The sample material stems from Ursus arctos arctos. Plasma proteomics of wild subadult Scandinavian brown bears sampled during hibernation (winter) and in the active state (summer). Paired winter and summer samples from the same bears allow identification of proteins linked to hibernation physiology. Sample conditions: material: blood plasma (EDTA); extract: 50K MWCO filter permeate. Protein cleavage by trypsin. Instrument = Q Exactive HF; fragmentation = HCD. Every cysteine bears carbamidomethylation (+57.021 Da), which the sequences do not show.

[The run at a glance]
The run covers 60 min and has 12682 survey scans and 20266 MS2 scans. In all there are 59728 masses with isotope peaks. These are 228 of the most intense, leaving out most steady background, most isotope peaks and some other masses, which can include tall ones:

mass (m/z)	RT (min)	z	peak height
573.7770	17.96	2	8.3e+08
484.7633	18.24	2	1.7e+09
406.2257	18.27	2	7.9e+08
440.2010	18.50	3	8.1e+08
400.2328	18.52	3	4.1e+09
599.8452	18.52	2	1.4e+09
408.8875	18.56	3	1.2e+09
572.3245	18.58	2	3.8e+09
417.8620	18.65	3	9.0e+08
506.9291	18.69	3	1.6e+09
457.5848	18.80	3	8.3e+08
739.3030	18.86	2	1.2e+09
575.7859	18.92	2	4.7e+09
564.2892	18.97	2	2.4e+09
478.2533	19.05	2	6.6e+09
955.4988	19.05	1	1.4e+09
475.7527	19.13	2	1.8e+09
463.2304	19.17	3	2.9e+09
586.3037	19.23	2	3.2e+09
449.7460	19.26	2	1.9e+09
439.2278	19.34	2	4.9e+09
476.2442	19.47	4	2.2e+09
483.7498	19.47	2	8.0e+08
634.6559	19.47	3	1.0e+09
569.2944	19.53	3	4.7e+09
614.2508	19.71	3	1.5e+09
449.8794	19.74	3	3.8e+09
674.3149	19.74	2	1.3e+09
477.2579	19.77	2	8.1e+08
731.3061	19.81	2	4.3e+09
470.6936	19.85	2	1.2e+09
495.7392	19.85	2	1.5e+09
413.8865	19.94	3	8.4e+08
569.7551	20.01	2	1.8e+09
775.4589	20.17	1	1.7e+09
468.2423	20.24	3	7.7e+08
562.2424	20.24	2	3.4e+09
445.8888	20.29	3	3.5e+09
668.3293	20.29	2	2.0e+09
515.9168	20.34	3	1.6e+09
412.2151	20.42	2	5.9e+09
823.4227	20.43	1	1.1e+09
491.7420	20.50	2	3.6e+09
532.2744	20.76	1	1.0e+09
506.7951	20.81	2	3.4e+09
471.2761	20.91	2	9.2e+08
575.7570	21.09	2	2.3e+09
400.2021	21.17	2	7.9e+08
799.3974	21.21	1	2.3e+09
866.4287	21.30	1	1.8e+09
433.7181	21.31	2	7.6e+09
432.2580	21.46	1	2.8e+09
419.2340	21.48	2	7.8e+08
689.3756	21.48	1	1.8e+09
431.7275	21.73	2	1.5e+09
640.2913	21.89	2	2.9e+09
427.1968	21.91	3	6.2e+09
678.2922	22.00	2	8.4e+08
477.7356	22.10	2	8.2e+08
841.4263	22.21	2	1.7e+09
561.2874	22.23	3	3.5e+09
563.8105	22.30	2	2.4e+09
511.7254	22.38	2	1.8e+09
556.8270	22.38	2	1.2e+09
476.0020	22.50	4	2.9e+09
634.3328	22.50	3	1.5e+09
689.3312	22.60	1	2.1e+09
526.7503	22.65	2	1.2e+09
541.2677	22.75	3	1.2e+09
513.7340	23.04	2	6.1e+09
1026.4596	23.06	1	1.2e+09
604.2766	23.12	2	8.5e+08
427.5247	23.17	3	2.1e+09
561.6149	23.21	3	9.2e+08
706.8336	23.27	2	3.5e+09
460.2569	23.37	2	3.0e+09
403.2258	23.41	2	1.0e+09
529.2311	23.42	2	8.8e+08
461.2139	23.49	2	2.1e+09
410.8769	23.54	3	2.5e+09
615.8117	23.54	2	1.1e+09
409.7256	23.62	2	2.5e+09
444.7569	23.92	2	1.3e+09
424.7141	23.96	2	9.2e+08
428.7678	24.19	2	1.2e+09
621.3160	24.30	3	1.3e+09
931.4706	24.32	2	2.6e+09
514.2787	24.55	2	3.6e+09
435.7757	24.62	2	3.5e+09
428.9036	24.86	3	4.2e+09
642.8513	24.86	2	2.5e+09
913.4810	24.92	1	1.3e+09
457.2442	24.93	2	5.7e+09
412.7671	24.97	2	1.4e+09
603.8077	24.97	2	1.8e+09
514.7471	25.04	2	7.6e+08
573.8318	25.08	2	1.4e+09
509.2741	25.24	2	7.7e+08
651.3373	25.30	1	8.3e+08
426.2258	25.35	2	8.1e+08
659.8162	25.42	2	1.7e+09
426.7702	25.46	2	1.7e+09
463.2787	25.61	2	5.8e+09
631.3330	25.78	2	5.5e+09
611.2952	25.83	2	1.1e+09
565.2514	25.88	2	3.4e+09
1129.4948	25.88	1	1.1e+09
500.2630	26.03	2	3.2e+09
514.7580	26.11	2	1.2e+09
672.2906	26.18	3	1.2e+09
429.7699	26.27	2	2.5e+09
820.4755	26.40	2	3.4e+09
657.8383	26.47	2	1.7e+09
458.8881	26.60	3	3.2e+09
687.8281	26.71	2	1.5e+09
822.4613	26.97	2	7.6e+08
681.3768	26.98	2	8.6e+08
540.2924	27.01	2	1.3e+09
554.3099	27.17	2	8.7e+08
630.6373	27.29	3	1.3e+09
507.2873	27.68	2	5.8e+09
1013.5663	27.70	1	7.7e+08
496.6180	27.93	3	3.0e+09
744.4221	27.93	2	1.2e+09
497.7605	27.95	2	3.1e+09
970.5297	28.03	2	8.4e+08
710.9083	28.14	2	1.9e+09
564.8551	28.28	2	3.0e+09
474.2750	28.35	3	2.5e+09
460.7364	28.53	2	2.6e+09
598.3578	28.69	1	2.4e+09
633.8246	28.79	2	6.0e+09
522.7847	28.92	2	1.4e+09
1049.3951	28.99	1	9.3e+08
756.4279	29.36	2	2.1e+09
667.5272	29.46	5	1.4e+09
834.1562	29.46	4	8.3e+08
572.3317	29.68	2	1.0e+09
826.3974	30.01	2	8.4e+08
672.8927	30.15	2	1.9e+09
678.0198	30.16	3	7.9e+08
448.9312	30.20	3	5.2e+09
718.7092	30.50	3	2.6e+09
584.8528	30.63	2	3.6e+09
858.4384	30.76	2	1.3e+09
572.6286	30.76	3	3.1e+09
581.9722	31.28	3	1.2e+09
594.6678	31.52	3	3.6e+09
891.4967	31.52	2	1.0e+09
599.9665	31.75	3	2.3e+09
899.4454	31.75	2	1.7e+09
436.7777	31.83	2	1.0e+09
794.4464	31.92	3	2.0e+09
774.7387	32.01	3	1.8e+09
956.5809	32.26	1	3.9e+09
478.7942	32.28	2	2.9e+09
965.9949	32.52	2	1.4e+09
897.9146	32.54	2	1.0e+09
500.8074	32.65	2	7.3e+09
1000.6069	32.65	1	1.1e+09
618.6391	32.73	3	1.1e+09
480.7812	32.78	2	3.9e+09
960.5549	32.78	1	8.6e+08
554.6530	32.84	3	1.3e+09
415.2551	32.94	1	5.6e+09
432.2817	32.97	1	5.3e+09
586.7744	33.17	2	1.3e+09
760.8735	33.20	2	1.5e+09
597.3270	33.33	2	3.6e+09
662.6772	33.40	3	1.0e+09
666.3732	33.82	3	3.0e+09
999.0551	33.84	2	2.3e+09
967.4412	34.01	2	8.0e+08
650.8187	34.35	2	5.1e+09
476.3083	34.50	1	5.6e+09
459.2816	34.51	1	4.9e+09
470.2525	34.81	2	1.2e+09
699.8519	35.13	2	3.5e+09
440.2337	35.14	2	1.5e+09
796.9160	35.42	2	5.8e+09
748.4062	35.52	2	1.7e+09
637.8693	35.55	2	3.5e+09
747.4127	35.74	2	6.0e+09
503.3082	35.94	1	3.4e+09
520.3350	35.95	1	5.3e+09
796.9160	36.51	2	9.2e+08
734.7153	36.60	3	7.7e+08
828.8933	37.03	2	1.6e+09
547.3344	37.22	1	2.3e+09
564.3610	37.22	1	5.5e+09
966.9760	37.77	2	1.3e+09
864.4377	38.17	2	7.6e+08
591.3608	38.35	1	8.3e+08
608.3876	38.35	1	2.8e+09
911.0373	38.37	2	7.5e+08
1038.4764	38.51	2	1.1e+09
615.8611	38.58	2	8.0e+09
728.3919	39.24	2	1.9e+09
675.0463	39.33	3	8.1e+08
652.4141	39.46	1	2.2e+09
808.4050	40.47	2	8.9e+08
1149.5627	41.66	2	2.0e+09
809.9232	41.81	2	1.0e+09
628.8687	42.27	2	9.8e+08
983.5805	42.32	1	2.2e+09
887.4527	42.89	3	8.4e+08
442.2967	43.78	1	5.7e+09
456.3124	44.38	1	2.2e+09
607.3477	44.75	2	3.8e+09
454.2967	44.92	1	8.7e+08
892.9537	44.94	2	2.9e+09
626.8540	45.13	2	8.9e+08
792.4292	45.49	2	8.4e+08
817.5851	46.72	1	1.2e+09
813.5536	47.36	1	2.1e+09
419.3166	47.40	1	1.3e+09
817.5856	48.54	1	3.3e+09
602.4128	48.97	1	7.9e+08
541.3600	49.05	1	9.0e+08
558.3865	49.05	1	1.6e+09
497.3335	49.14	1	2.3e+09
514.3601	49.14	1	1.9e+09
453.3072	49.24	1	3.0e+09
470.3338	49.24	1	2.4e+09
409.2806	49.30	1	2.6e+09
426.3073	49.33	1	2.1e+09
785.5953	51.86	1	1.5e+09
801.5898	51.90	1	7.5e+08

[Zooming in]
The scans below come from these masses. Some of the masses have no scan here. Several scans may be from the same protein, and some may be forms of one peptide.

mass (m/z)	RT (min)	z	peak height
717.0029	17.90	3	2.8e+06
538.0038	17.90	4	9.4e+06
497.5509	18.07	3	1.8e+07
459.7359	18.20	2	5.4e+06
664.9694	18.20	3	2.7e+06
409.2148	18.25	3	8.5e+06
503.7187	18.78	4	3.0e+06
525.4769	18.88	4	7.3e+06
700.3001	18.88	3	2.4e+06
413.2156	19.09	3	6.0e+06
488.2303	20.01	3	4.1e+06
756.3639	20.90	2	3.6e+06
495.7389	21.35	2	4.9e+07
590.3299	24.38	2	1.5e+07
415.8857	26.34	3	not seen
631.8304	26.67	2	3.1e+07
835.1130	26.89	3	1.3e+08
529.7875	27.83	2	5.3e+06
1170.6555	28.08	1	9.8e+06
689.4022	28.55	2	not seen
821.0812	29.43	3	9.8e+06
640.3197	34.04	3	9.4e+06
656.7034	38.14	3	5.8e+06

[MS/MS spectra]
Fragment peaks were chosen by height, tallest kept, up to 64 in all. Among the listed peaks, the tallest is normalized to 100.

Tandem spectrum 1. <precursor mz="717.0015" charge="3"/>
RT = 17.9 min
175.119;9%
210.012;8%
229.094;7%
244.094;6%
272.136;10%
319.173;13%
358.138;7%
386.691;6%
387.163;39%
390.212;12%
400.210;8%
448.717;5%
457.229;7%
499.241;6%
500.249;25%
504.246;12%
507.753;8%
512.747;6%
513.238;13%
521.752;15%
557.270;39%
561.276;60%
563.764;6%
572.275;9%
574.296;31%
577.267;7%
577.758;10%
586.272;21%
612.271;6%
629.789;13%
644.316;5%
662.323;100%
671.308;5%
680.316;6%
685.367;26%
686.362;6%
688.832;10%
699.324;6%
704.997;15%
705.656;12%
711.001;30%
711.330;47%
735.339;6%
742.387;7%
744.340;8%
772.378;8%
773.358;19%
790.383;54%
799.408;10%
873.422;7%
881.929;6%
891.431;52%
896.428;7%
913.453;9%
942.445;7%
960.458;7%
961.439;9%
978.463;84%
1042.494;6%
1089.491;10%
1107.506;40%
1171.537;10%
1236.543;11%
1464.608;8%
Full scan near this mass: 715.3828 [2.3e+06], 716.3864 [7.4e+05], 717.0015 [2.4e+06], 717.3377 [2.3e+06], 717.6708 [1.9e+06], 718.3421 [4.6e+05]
Peak identities: 175.119 is y1 +R, 319.173 is y3 +GS, 390.212 is y4 +A, 561.276 is y6 +GN, 662.323 is y7 +T, 790.383 is y8 +Q, 891.431 is y9 +T, 978.463 is y10 +S, 1107.506 is y11 +E, 1236.543 is y12 +E, 881.929 is y18^2+, 272.136 is b2 +RD, 387.163 is b3 +D, 500.249 is b4 +L, 557.270 is b5 +G, 685.367 is b6 +K, 742.387 is b7 +G, 799.408 is b8 +G, 400.210 is b8^2+, 913.453 is b9 +N, 457.229 is b9^2+, 1042.494 is b10 +E, 521.752 is b10^2+, 1171.537 is b11 +E, 586.272 is b11^2+, 629.789 is b12^2+ +S, 680.316 is b13^2+ +T, 744.340 is b14^2+ +Q, 644.316 is y7-H2O, 772.378 is y8-H2O, 773.358 is y8-NH3, 386.691 is y8-H2O^2+, 873.422 is y9-H2O, 960.458 is y10-H2O, 961.439 is y10-NH3, 1089.491 is y11-H2O, 896.428 is b9-NH3, 448.717 is b9-NH3^2+, 512.747 is b10-H2O^2+, 513.238 is b10-NH3^2+, 577.267 is b11-H2O^2+, 577.758 is b11-NH3^2+, 671.308 is b13-H2O^2+, 735.339 is b14-H2O^2+, 711.001 is precursor-H2O^3+, 711.330 is precursor-NH3^3+, 229.094 is int GGN, 244.094 is int NE, 358.138 is int GGNE
Hits:
* RDDLGKGGNEESTQTGNAGSR | 99%
Protein: Superoxide dismutase [Cu-Zn] (SOD1, A0A452QYE4, Ursus americanus)

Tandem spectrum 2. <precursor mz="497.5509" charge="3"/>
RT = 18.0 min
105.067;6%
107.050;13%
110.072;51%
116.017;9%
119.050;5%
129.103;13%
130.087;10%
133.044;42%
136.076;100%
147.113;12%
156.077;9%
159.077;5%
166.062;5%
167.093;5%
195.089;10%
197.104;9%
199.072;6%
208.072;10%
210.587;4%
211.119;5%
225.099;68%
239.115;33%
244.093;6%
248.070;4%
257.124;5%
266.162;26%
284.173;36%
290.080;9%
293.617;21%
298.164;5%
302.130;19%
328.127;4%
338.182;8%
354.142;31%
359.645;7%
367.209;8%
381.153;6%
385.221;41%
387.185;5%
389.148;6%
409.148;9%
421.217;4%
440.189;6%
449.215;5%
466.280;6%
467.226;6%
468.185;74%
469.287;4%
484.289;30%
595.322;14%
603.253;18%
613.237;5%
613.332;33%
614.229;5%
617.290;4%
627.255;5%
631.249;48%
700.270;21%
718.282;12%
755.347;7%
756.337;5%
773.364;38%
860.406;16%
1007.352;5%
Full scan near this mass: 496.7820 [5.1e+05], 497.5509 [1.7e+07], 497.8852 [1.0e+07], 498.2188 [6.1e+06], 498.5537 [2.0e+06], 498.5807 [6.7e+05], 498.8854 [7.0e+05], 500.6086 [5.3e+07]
Peak identities: 147.113 is y1 +K, 284.173 is y2 +H, 385.221 is y3 +T, 484.289 is y4 +V, 613.332 is y5 +E, 773.364 is y6 +C, 387.185 is y6^2+, 225.099 is b2 +SH, 354.142 is b3 +E, 468.185 is b4 +N, 631.249 is b5 +Y, 718.282 is b6 +S, 359.645 is b6^2+, 1007.352 is b8 +CE, 129.103 is y1-H2O, 130.087 is y1-NH3, 266.162 is y2-H2O, 367.209 is y3-H2O, 466.280 is y4-H2O, 595.322 is y5-H2O, 298.164 is y5-H2O^2+, 755.347 is y6-H2O, 756.337 is y6-NH3, 613.237 is b5-H2O, 614.229 is b5-NH3, 700.270 is b6-H2O, 197.104 is a2, 440.189 is a4, 603.253 is a5, 211.119 is int TH-CO, 239.115 is int TH, 244.093 is int EN, 248.070 is int SC, 290.080 is int CE, 338.182 is int VTH, 381.153 is int HEN, 389.148 is int CEV, 467.226 is int EVTH, 110.072 is imm H, 133.044 is imm C(cam), 136.076 is imm Y
Hits:
* SHENYSCEVTHK | 99%
Protein: Ig-like domain-containing protein (A0A452TS12, Ursus maritimus)

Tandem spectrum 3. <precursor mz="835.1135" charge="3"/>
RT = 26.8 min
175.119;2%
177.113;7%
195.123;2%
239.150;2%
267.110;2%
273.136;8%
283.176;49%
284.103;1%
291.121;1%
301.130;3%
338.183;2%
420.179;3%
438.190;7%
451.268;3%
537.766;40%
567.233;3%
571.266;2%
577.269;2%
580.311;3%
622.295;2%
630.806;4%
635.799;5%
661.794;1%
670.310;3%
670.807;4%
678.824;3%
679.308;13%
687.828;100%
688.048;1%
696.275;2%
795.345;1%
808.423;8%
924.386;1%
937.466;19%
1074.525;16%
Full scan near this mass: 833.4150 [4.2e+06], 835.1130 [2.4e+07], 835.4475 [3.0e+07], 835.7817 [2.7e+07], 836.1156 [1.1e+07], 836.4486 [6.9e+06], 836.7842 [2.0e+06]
Peak identities: -
Hits: unidentified

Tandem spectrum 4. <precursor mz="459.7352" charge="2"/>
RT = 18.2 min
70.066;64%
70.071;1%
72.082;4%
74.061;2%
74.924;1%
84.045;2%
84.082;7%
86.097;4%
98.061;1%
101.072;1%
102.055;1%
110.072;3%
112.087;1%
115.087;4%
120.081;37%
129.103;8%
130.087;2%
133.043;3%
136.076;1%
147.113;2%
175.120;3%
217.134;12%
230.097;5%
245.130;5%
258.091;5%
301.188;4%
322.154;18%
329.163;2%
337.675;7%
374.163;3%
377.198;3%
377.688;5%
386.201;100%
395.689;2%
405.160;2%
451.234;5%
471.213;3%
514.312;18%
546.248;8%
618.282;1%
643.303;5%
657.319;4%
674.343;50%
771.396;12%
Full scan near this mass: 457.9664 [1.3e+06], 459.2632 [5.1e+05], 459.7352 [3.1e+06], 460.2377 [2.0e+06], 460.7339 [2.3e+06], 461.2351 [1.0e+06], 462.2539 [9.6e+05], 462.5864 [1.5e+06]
Peak identities: 147.113 is y1 +K, 301.188 is y3 +PG, 514.312 is y5 +GR, 674.343 is y6 +C, 337.675 is y6^2+, 771.396 is y7 +P, 386.201 is y7^2+, 245.130 is b2 +FP, 405.160 is b3 +C, 618.282 is b5 +GR, 129.103 is y1-H2O, 130.087 is y1-NH3, 657.319 is y6-NH3, 329.163 is y6-NH3^2+, 377.688 is y7-NH3^2+, 217.134 is a2, 230.097 is int PC-CO, 258.091 is int PC, 374.163 is int CGR, 471.213 is int PCGR, 70.066 is imm P, 84.082 is imm K-NH3, 112.087 is imm R-NH3, 120.081 is imm F, 133.043 is imm C(cam)
Hits:
* FPCGRPGK | 99%
Protein: Vitamin K-dependent protein C (PROC, A0A452R9Y6, Ursus americanus)

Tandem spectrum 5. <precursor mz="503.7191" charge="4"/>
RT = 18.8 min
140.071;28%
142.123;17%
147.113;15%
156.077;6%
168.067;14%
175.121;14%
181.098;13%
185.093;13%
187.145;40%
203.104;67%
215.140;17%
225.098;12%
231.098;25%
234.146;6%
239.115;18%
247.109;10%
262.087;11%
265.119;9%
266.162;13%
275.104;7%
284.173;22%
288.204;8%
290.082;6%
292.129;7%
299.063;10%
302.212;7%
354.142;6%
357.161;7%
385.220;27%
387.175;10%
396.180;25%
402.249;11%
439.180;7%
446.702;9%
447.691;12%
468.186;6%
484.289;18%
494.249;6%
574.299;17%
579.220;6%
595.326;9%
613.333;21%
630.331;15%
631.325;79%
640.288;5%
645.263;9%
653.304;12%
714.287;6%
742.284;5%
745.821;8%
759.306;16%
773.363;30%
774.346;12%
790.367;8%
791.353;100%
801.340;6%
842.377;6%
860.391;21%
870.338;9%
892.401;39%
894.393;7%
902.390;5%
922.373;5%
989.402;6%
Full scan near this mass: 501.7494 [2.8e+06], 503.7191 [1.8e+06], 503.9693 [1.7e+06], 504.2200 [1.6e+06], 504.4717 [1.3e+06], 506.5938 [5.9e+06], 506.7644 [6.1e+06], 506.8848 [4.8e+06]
Compared with scan 2, the neutral mass is about 521.22 Da heavier. Shared peaks include scan 2's y1, y2, y3, y4, y5 and y6. Moved by the same mass: that scan's b4 to 989.402 (b8 here).
Peak identities: 147.113 is y1 +K, 284.173 is y2 +H, 385.220 is y3 +T, 484.289 is y4 +V, 613.333 is y5 +E, 773.363 is y6 +C, 860.391 is y7 +S, 745.821 is y12^2+, 231.098 is b2 +TE, 989.402 is b8, 266.162 is y2-H2O, 595.326 is y5-H2O, 842.377 is y7-H2O, 801.340 is y13-NH3^2+, 203.104 is a2, 354.142 is int SHE, 468.186 is int SHEN
Hits:
* TEYQSHENYSCEVTHK | 99%
Protein: Ig-like domain-containing protein (A0A452TS12, Ursus maritimus)

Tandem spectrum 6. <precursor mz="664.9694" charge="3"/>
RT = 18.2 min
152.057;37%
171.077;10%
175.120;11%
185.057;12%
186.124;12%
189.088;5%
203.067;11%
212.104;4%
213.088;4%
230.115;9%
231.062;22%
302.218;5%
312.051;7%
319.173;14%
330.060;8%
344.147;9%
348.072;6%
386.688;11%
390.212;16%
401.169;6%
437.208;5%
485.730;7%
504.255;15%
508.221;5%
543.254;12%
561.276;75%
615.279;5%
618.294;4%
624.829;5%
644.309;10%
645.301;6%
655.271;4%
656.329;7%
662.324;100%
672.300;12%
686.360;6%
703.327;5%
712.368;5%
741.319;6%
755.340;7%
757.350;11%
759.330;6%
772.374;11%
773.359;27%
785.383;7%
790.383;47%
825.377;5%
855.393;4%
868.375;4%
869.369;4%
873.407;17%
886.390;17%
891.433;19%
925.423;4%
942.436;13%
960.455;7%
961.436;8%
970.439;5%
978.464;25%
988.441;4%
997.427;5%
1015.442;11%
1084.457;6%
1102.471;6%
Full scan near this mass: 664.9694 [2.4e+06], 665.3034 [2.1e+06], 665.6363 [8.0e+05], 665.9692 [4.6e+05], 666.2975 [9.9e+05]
Against scan 1, the neutral mass is about 156.10 Da lighter. Shared peaks include that scan's y1, y3, y4, y6, y7, y8, y9 and y10. Moved by the same mass: scan 1's b3 to 231.062 (b2 here), b4 to 344.147 (b3 here), b5 to 401.169 (b4 here), b9 to 757.350 (b8 here), b10 to 886.390 (b9 here).
Peak identities: 175.120 is y1 +R, 319.173 is y3 +GS, 390.212 is y4 +A, 504.255 is y5 +N, 561.276 is y6 +G, 662.324 is y7 +T, 790.383 is y8 +Q, 891.433 is y9 +T, 978.464 is y10 +S, 825.377 is y17^2+, 231.062 is b2 +DD, 344.147 is b3 +L, 401.169 is b4 +G, 757.350 is b8, 886.390 is b9 +E, 1015.442 is b10 +E, 508.221 is b10^2+, 1102.471 is b11 +S, 644.309 is y7-H2O, 645.301 is y7-NH3, 772.374 is y8-H2O, 773.359 is y8-NH3, 386.688 is y8-H2O^2+, 960.455 is y10-H2O, 961.436 is y10-NH3, 868.375 is b9-H2O, 869.369 is b9-NH3, 997.427 is b10-H2O, 1084.457 is b11-H2O, 203.067 is a2, 171.077 is int ST-H2O, 186.124 is int GK, 189.088 is int ST, 212.104 is int TQ-H2O, 230.115 is int TQ
Hits:
* DDLGKGGNEESTQTGNAGSR | 99%
Protein: Superoxide dismutase [Cu-Zn] (SOD1, A0A452QYE4, Ursus americanus)

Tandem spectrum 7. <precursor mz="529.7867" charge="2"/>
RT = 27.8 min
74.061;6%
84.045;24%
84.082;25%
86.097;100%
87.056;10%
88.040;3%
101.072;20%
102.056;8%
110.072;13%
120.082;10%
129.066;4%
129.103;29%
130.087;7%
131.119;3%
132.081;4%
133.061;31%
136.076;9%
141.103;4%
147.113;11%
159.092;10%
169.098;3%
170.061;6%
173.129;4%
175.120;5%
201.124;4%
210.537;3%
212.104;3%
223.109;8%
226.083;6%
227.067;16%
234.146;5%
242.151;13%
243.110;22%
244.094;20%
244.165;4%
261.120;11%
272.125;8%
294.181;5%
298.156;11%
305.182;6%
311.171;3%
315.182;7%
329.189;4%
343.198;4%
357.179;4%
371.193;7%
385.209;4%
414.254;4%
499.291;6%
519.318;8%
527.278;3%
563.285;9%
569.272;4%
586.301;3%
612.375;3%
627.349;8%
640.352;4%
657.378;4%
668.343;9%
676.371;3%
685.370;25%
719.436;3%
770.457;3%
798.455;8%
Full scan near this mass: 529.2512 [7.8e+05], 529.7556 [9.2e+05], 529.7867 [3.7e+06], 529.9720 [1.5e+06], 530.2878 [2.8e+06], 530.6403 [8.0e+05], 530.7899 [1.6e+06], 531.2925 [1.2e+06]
Peak identities: 133.061 is y1 +N, 261.120 is y2 +Q, 315.182 is b2 +WK, 414.254 is b3 +V, 586.301 is b5 +DG, 685.370 is b6 +V, 798.455 is b7 +I, 243.110 is y2-H2O, 244.094 is y2-NH3, 357.179 is y3-NH3, 298.156 is b2-NH3, 569.272 is b5-NH3, 668.343 is b6-NH3, 657.378 is a6, 770.457 is a7, 272.125 is int VDG, 343.198 is int KVD, 371.193 is int VDGV, 385.209 is int DGVI, 84.045 is imm Q-NH3, 84.082 is imm K-NH3, 86.097 is imm L/I, 87.056 is imm N, 88.040 is imm D, 101.072 is imm Q, 159.092 is imm W
Hits:
* WKVDGVIQN | 99%
Protein: Ig-like domain-containing protein (A0A452TS12, Ursus maritimus)

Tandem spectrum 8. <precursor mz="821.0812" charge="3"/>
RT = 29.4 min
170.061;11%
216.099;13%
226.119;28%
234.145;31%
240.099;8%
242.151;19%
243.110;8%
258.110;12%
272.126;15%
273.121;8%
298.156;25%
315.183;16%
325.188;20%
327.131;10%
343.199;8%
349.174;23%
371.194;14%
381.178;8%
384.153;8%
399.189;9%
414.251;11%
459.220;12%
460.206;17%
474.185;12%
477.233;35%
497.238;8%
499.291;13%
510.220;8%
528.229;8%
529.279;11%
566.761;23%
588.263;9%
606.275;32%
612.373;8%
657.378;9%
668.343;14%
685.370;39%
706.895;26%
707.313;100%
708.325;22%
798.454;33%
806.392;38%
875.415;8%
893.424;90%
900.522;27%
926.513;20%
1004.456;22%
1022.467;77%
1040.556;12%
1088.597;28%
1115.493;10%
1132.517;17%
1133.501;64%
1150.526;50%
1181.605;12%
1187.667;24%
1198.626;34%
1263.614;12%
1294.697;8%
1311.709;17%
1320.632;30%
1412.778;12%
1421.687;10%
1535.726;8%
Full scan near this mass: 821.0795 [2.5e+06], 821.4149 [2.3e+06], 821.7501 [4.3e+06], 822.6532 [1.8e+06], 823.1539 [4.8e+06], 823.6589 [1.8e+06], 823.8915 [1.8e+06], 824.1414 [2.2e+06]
Compared with scan 7, the neutral mass is about 1402.66 Da heavier. The peaks in common include that scan's b2, b3, b6 and b7. Moved by the same mass: that scan's y1 to 1535.726 (y14 here).
Peak identities: 234.145 is y2 +SK, 349.174 is y3 +D, 477.233 is y4 +Q, 606.275 is y5 +E, 806.392 is y7 +VT, 893.424 is y8 +S, 1022.467 is y9 +E, 1150.526 is y10 +Q, 1263.614 is y11 +I, 1320.632 is y12 +G, 1421.687 is y13 +T, 1535.726 is y14 +N, 315.183 is b2 +WK, 414.251 is b3 +V, 529.279 is b4 +D, 685.370 is b6 +GV, 798.454 is b7 +I, 926.513 is b8 +Q, 1040.556 is b9 +N, 1198.626 is b11 +TG, 1311.709 is b12 +I, 459.220 is y4-H2O, 460.206 is y4-NH3, 588.263 is y5-H2O, 875.415 is y8-H2O, 1004.456 is y9-H2O, 1132.517 is y10-H2O, 1133.501 is y10-NH3, 566.761 is y10-H2O^2+, 298.156 is b2-NH3, 668.343 is b6-NH3, 1181.605 is b11-NH3, 657.378 is a6, 216.099 is int NT, 240.099 is int QE-H2O, 242.151 is int IQ, 243.110 is int QN, 258.110 is int QE, 272.126 is int VDG, 273.121 is int NTG, 343.199 is int KVD, 371.194 is int IQE, 474.185 is int TEQD
Hits:
* WKVDGVIQNTGIQESVTEQDSK | 99%
Protein: Ig-like domain-containing protein (A0A452TS12, Ursus maritimus)

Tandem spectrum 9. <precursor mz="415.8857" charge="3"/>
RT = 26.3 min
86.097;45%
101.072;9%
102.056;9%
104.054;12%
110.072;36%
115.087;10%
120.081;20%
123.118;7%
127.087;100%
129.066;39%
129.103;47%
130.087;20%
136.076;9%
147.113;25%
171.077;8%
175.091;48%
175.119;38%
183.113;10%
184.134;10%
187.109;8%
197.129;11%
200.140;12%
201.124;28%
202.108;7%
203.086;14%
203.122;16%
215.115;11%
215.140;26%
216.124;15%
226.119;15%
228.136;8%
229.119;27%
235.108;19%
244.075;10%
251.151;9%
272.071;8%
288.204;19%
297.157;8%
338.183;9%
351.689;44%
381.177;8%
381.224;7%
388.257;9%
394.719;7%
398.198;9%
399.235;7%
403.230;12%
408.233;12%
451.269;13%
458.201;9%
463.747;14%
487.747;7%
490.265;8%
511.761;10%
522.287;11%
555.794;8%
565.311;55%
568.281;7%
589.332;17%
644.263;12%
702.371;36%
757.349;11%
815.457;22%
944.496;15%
Peak identities: 175.119 is y1 +R, 338.183 is y2 +Y, 451.269 is y3 +L, 565.311 is y4 +N, 702.371 is y5 +H, 351.689 is y5^2+, 815.457 is y6 +L, 408.233 is y6^2+, 944.496 is y7 +E, 522.287 is y8^2+ +V, 203.086 is b2 +AM, 398.198 is b7^2+, 463.747 is y7-H2O^2+, 175.091 is a2, 86.097 is imm L/I, 102.056 is imm E, 104.054 is imm M, 110.072 is imm H, 136.076 is imm Y
Hits:
* AMVELHNLYR | 99%
Protein: Peptidase inhibitor 16 (PI16, A0A8M1H0I0, Ursus maritimus)

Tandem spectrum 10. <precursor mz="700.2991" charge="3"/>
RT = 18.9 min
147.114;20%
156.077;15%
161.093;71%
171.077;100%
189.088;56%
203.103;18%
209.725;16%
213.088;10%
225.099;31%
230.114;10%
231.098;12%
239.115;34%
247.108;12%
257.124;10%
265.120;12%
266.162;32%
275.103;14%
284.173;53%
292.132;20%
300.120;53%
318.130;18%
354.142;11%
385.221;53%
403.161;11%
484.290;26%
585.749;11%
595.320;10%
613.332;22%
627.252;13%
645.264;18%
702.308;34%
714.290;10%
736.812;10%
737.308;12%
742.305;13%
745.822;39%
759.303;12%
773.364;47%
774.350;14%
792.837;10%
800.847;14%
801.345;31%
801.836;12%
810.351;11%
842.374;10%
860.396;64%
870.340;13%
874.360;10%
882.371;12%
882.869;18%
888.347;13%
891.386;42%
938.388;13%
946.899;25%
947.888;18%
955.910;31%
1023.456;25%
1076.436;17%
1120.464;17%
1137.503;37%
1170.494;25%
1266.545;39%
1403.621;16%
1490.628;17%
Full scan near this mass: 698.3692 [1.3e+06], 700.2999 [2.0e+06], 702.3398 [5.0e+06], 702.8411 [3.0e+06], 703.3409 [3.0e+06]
Compared with scan 5, the neutral mass is about 87.03 Da heavier. The peaks in common include that scan's y1, y2, y3, y4, y5, y6, y7 and y12^2+. Shifted by that mass: that scan's b2 to 318.130 (b3 here), b8 to 1076.436 (b9 here).
Peak identities: 147.114 is y1 +K, 284.173 is y2 +H, 385.221 is y3 +T, 484.290 is y4 +V, 613.332 is y5 +E, 773.364 is y6 +C, 860.396 is y7 +S, 1023.456 is y8 +Y, 1137.503 is y9 +N, 1266.545 is y10 +E, 702.308 is y11^2+ +H, 1490.628 is y12 +S, 745.822 is y12^2+, 891.386 is y14^2+ +YQ, 955.910 is y15^2+ +E, 189.088 is b2 +ST, 318.130 is b3 +E, 1076.436 is b9, 266.162 is y2-H2O, 595.320 is y5-H2O, 736.812 is y12-H2O^2+, 737.308 is y12-NH3^2+, 800.847 is y13-H2O^2+, 801.345 is y13-NH3^2+, 882.371 is y14-H2O^2+, 882.869 is y14-NH3^2+, 946.899 is y15-H2O^2+, 171.077 is b2-H2O, 300.120 is b3-H2O, 161.093 is a2, 203.103 is int TE-CO, 213.088 is int TE-H2O, 225.099 is int SH, 231.098 is int TE, 239.115 is int TH, 292.132 is int YQ, 354.142 is int SHE
Hits:
* STEYQSHENYSCEVTHK | 99%
Protein: Ig-like domain-containing protein (A0A452TS12, Ursus maritimus)

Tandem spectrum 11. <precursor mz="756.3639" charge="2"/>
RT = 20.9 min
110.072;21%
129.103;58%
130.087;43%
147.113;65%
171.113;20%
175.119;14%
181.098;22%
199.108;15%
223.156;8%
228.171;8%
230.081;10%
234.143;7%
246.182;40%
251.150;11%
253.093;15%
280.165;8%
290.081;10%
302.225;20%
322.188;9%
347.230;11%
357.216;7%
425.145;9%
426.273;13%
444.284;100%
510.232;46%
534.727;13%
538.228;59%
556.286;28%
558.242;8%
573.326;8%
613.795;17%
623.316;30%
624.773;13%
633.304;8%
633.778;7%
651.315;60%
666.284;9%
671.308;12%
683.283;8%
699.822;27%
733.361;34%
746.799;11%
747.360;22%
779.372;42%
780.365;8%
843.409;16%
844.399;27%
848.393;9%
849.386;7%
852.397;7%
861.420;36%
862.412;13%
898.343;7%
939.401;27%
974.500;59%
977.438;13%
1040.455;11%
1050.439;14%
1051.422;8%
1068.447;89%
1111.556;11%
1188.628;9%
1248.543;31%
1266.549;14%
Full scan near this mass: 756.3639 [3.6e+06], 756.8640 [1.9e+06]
Peak identities: 147.113 is y1 +K, 246.182 is y2 +V, 347.230 is y3 +T, 444.284 is y4 +P, 573.326 is y5 +E, 733.361 is y6 +C, 861.420 is y7 +Q, 974.500 is y8 +L, 1111.556 is y9 +H, 556.286 is y9^2+, 613.795 is y10^2+ +D, 671.308 is y11^2+ +D, 699.822 is y12^2+ +G, 171.113 is b2 +LG, 538.228 is b5 +DDH, 651.315 is b6 +L, 779.372 is b7 +Q, 939.401 is b8 +C, 1068.447 is b9 +E, 534.727 is b9^2+, 1266.549 is b11 +PT, 633.778 is b11^2+, 129.103 is y1-H2O, 130.087 is y1-NH3, 228.171 is y2-H2O, 426.273 is y4-H2O, 843.409 is y7-H2O, 844.399 is y7-NH3, 633.304 is b6-H2O, 1050.439 is b9-H2O, 1051.422 is b9-NH3, 1248.543 is b11-H2O, 624.773 is b11-H2O^2+, 510.232 is a5, 623.316 is a6, 1040.455 is a9, 747.360 is precursor-H2O^2+, 181.098 is int PT-H2O, 199.108 is int PT, 223.156 is int HL-CO, 251.150 is int HL, 253.093 is int DH, 290.081 is int CE, 425.145 is int GDDH, 110.072 is imm H
Hits:
* LGDDHLQCEPTVK | 99%
Protein: Vitamin K-dependent protein C (PROC, A0A452R9Y6, Ursus americanus)

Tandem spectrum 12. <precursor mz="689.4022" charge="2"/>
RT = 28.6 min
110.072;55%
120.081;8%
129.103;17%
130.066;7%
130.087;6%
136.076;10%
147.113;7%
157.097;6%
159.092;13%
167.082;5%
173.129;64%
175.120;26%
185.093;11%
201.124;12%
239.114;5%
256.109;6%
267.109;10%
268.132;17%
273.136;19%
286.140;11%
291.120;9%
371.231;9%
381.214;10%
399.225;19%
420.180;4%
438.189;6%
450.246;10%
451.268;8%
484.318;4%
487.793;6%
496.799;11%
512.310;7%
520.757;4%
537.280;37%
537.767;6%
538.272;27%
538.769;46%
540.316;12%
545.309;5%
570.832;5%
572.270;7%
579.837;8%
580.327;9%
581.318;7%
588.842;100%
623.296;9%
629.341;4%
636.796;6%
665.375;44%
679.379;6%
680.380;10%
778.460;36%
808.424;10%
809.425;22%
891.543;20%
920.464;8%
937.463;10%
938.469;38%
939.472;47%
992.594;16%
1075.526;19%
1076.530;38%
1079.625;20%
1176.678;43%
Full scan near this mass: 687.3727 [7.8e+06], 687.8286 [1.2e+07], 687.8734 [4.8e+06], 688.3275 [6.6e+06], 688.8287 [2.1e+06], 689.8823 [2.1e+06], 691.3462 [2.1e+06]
Peak identities: 175.120 is y1 +R, 450.246 is y3 +FQ, 537.280 is y4 +S, 665.375 is y5 +K, 778.460 is y6 +I, 891.543 is y7 +L, 992.594 is y8 +T, 496.799 is y8^2+, 1079.625 is y9 +S, 540.316 is y9^2+, 1176.678 is y10 +P, 588.842 is y10^2+, 201.124 is b2 +SL, 487.793 is y8-H2O^2+, 579.837 is y10-H2O^2+, 580.327 is y10-NH3^2+, 173.129 is a2, 157.097 is int PS-CO, 167.082 is int PS-H2O, 185.093 is int PS, 268.132 is int PST-H2O, 286.140 is int PST, 399.225 is int LPST, 512.310 is int PSTLI, 120.081 is imm F
Hits:
* SLPSTLIKSFQR via the M+1 peak | 99%
Protein: Ig-like domain-containing protein (A0A452TS12, Ursus maritimus)

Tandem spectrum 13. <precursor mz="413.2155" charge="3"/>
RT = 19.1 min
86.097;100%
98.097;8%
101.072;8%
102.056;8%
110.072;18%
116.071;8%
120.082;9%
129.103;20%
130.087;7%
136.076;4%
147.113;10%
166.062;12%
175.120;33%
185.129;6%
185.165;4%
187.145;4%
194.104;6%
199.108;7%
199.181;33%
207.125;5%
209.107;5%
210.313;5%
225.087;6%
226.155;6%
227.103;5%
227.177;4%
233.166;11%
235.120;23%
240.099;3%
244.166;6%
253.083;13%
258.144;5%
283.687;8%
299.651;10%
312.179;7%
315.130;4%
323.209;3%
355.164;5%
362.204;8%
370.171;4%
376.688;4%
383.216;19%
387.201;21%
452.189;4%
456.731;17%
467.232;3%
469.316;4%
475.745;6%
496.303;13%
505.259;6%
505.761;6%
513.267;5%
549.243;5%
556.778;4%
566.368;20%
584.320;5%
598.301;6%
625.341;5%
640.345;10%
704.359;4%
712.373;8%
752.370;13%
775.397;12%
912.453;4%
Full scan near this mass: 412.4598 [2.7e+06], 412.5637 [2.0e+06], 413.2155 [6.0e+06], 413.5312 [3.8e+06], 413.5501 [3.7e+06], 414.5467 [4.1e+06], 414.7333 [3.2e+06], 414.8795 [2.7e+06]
Peak identities: 175.120 is y1 +R, 387.201 is y3 +PD, 194.104 is y3^2+, 640.345 is y6 +PGV, 513.267 is y9^2+ +NRD, 556.778 is y10^2+ +S, 598.301 is b5, 299.651 is b5^2+, 752.370 is b7 +PG, 376.688 is b7^2+, 370.171 is y3-NH3, 98.097 is a1, 185.129 is a2
Hits:
* [Delta:H(2)C(2)]-VSNRDPGVPDR | 80%
* other | 20%
Protein: Ig-like domain-containing protein (A0A452TS12, Ursus maritimus), if the peptide is right

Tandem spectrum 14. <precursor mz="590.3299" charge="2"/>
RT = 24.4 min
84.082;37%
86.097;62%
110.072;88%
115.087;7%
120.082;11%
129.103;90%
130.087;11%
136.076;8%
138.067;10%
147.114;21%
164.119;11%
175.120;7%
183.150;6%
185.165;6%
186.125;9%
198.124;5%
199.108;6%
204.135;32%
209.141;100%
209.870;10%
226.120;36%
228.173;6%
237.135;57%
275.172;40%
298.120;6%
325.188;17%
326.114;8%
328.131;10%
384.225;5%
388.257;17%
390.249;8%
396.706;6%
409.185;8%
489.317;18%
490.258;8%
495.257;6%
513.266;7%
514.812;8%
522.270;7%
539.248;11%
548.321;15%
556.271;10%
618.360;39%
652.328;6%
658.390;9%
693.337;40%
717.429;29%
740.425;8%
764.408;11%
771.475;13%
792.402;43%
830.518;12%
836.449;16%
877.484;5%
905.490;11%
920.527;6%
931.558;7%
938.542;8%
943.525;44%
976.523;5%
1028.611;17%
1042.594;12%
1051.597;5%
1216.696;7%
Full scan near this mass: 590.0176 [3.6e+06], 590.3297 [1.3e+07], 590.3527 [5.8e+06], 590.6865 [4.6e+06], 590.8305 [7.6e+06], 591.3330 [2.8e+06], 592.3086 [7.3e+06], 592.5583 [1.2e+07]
Peak identities: 147.114 is y1 +K, 204.135 is y2 +G, 275.172 is y3 +A, 388.257 is y4 +I, 658.390 is y7 +GNV, 771.475 is y8 +L, 943.525 is y10 +GD, 1042.594 is y11 +V, 237.135 is b2 +HV, 409.185 is b4 +GD, 522.270 is b5 +L, 693.337 is b7 +GN, 792.402 is b8 +V, 396.706 is b8^2+, 905.490 is b9 +I, 976.523 is b10 +A, 129.103 is y1-H2O, 130.087 is y1-NH3, 186.125 is y2-H2O, 209.141 is a2, 764.408 is a8, 384.225 is int LGNV, 84.082 is imm K-NH3, 86.097 is imm L/I, 110.072 is imm H
Hits:
* HVGDLGNVIAGK | 99%
Protein: Superoxide dismutase [Cu-Zn] (SOD1, A0A452QYE4, Ursus americanus)
Another precursor seems to contribute: KVPQVSTPTLVEVSRK, 3+, precursor 590.02. Ions: 228.173 is b2, 390.249 is y3, 489.317 is y4, 618.360 is y5, 717.429 is y6, 830.518 is y7, 931.558 is y8, 1028.611 is y9, 1216.696 is y11

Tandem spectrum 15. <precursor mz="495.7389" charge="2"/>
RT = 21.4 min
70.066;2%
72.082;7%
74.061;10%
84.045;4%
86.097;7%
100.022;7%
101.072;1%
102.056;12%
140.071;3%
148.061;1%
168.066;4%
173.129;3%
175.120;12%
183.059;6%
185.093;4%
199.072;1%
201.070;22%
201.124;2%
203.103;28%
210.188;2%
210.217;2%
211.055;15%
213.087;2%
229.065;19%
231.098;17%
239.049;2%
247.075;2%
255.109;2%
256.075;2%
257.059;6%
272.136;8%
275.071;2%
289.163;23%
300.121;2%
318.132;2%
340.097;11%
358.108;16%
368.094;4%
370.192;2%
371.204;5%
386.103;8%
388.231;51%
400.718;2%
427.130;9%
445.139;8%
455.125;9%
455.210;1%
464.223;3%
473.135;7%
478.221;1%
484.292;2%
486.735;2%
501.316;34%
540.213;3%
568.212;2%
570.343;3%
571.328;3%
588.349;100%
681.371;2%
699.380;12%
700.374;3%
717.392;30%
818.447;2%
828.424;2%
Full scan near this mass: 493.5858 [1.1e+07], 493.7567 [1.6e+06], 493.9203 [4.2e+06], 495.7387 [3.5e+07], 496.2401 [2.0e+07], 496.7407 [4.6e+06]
Peak identities: 175.120 is y1 +R, 588.349 is y5, 84.045 is b1 +[Delta:H(2)C(2)]-G, 199.072 is b2 +D, 272.136 is y2-H2O, 570.343 is y5-H2O, 571.328 is y5-NH3, 486.735 is precursor-H2O^2+, 86.097 is imm L/I
Hits:
* [Delta:H(2)C(2)]-GDM[Oxidation]GIKGDR | 70%
* other | 30%
Protein: Collagen alpha-1(V) chain (COL5A1, A0A8M1FVA3, Ursus maritimus), if the peptide is right

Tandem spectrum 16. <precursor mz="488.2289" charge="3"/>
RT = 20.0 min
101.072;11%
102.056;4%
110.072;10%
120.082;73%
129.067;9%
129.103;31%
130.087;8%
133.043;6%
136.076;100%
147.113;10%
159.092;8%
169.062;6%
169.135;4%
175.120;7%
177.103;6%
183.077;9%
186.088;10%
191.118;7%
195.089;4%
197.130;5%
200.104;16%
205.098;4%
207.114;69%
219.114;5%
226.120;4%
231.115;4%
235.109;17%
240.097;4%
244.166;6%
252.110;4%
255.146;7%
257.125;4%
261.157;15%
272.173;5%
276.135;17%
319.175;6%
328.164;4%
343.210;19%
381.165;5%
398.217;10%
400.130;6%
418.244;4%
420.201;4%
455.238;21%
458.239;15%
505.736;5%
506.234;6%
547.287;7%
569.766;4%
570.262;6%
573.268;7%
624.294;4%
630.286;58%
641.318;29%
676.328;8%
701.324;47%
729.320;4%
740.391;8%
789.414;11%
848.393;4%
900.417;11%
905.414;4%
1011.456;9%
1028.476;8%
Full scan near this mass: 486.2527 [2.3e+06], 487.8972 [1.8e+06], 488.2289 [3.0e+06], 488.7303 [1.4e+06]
Peak identities: 147.113 is y1 +K, 261.157 is y2 +N, 398.217 is y3 +H, 455.238 is y4 +G, 641.318 is y5 +W, 740.391 is y6 +V, 900.417 is y7 +C, 1028.476 is y8 +Q, 235.109 is b2 +AY, 129.103 is y1-H2O, 130.087 is y1-NH3, 624.294 is y5-NH3, 1011.456 is y8-NH3, 506.234 is y8-NH3^2+, 570.262 is y9-NH3^2+, 207.114 is a2, 195.089 is int GH, 200.104 is int AQ, 252.110 is int HN, 257.125 is int QQ, 328.164 is int AQQ, 381.165 is int WGH, 101.072 is imm Q, 110.072 is imm H, 133.043 is imm C(cam), 136.076 is imm Y, 159.092 is imm W
Hits:
* AYAQQCVWGHNK via the M+1 peak | 98%
Protein: Peptidase inhibitor 16 (PI16, A0A8M1H0I0, Ursus maritimus)

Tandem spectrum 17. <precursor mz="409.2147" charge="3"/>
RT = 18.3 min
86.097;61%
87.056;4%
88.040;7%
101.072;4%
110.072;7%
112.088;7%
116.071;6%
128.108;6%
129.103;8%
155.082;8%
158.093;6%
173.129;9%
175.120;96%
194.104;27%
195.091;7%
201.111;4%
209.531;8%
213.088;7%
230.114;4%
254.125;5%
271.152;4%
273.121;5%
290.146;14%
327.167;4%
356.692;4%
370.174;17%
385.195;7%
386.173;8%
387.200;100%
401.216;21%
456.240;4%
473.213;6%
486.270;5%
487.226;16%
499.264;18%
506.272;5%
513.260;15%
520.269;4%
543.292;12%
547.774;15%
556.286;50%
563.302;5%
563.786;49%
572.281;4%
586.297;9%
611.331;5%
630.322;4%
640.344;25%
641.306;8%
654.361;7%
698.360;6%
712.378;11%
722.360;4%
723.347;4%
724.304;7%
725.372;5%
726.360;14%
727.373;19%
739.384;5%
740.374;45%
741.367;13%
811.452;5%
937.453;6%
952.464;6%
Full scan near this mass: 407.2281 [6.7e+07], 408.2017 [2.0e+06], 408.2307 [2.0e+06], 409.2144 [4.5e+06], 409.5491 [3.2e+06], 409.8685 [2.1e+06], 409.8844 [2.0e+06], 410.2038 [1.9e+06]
Peak identities: -
Hits: unassigned

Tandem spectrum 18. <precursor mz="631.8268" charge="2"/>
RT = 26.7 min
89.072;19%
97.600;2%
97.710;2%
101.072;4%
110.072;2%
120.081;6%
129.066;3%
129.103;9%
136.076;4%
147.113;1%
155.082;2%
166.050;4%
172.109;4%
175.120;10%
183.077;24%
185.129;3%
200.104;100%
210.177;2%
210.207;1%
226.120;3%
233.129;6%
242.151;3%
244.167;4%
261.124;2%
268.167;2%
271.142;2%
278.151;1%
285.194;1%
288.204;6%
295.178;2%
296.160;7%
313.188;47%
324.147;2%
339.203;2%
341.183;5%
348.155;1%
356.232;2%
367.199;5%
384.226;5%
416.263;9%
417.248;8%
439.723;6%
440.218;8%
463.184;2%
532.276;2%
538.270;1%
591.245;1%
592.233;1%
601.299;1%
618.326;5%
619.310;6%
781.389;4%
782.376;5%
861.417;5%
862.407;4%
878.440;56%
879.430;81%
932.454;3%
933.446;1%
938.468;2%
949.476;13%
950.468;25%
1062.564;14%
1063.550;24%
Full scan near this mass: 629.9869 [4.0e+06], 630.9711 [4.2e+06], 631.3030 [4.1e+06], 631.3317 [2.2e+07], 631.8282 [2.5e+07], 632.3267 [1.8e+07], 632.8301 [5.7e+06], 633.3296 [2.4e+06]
Peak identities: -
Hits: not identified
Seems to contain ions of: AQLAPYSDQLR, 2+, precursor 631.33. Ions: 175.120 is y1, 200.104 is b2, 288.204 is y2, 313.188 is b3, 384.226 is b4, 416.263 is y3, 781.389 is y6, 878.440 is y7, 949.476 is y8, 1062.564 is y9

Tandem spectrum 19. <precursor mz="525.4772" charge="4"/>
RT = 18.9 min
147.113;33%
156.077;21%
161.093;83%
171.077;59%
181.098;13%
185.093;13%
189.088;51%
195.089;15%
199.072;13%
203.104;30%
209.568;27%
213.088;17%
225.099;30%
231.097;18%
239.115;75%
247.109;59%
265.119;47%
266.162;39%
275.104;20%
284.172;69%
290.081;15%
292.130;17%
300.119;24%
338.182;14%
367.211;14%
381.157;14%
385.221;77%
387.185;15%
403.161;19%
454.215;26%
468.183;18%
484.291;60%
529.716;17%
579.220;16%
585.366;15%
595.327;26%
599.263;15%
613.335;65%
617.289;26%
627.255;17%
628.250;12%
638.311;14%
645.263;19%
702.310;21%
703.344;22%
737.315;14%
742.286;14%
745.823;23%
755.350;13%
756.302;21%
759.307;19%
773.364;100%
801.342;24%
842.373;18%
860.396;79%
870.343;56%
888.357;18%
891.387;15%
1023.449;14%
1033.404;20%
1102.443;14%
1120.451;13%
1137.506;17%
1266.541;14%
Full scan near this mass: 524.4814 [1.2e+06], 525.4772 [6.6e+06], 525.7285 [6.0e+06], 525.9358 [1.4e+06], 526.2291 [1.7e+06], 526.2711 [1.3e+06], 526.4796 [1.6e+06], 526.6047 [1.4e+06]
Same neutral mass as scan 10, at another charge and at about the same time. Recurring here: scan 10's y5, y6, y7, y9, y10, y11^2+, y12^2+ and y14^2+.
Peak identities: 147.113 is y1 +K, 284.172 is y2 +H, 385.221 is y3 +T, 484.291 is y4 +V, 613.335 is y5 +E, 773.364 is y6 +C, 387.185 is y6^2+, 860.396 is y7 +S, 1137.506 is y9 +NY, 1266.541 is y10 +E, 702.310 is y11^2+ +H, 745.823 is y12^2+ +S, 891.387 is y14^2+ +YQ, 189.088 is b2 +ST, 266.162 is y2-H2O, 367.211 is y3-H2O, 595.327 is y5-H2O, 755.350 is y6-H2O, 737.315 is y12-NH3^2+, 801.342 is y13-NH3^2+, 171.077 is b2-H2O, 300.119 is b3-H2O, 529.716 is b9-H2O^2+, 161.093 is a2, 203.104 is int TE-CO, 213.088 is int TE-H2O, 225.099 is int SH, 231.097 is int TE, 239.115 is int TH, 290.081 is int CE, 292.130 is int YQ, 338.182 is int VTH, 468.183 is int SHEN
Hits:
* STEYQSHENYSCEVTHK | 99%
Protein: Ig-like domain-containing protein (A0A452TS12, Ursus maritimus)

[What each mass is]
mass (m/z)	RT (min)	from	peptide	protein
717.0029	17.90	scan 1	RDDLGKGGNEESTQTGNAGSR	SOD1
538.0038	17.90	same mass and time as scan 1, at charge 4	RDDLGKGGNEESTQTGNAGSR	SOD1
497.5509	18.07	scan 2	SHENYSCEVTHK	Ig-like domain-containing protein (A0A452TS12)
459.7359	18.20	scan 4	FPCGRPGK	PROC
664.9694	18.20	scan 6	DDLGKGGNEESTQTGNAGSR	SOD1
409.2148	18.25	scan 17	unlabelled	-
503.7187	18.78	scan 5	TEYQSHENYSCEVTHK	Ig-like domain-containing protein (A0A452TS12)
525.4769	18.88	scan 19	STEYQSHENYSCEVTHK	Ig-like domain-containing protein (A0A452TS12)
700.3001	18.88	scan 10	STEYQSHENYSCEVTHK	Ig-like domain-containing protein (A0A452TS12)
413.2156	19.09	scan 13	[Delta:H(2)C(2)]-VSNRDPGVPDR (uncertain)	Ig-like domain-containing protein (A0A452TS12), if the peptide is right
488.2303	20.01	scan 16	AYAQQCVWGHNK via the M+1 peak	PI16
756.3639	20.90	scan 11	LGDDHLQCEPTVK	PROC
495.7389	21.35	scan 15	[Delta:H(2)C(2)]-GDM[Oxidation]GIKGDR (uncertain)	COL5A1, if the peptide is right
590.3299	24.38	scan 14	HVGDLGNVIAGK	SOD1
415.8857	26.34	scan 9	AMVELHNLYR	PI16
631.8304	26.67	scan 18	unlabelled	-
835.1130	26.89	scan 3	unlabelled	-
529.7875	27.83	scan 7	WKVDGVIQN	Ig-like domain-containing protein (A0A452TS12)
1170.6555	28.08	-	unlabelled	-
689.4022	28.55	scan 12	SLPSTLIKSFQR via the M+1 peak	Ig-like domain-containing protein (A0A452TS12)
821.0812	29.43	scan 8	WKVDGVIQNTGIQESVTEQDSK	Ig-like domain-containing protein (A0A452TS12)
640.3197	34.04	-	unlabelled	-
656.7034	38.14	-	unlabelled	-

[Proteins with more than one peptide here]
- Scans 1, 6 and 14: 3 peptides of Superoxide dismutase [Cu-Zn] (SOD1, A0A452QYE4, Ursus americanus). These scans cover residues 80-91 and 123-143 of its 153 residues.
- Scans 2, 5, 7, 8, 10, 12 and 19: 6 peptides of Ig-like domain-containing protein (A0A452TS12, Ursus maritimus). These scans cover residues 158-179 and 193-221 of its 228 residues. Scan 13 may belong here too.
- Scans 4 and 11: 2 peptides of Vitamin K-dependent protein C (PROC, A0A452R9Y6, Ursus americanus). These scans cover residues 189-209 of its 477 residues.
- Scans 9 and 16: 2 peptides of Peptidase inhibitor 16 (PI16, A0A8M1H0I0, Ursus maritimus). These scans cover residues 29-38 and 63-74 of its 457 residues.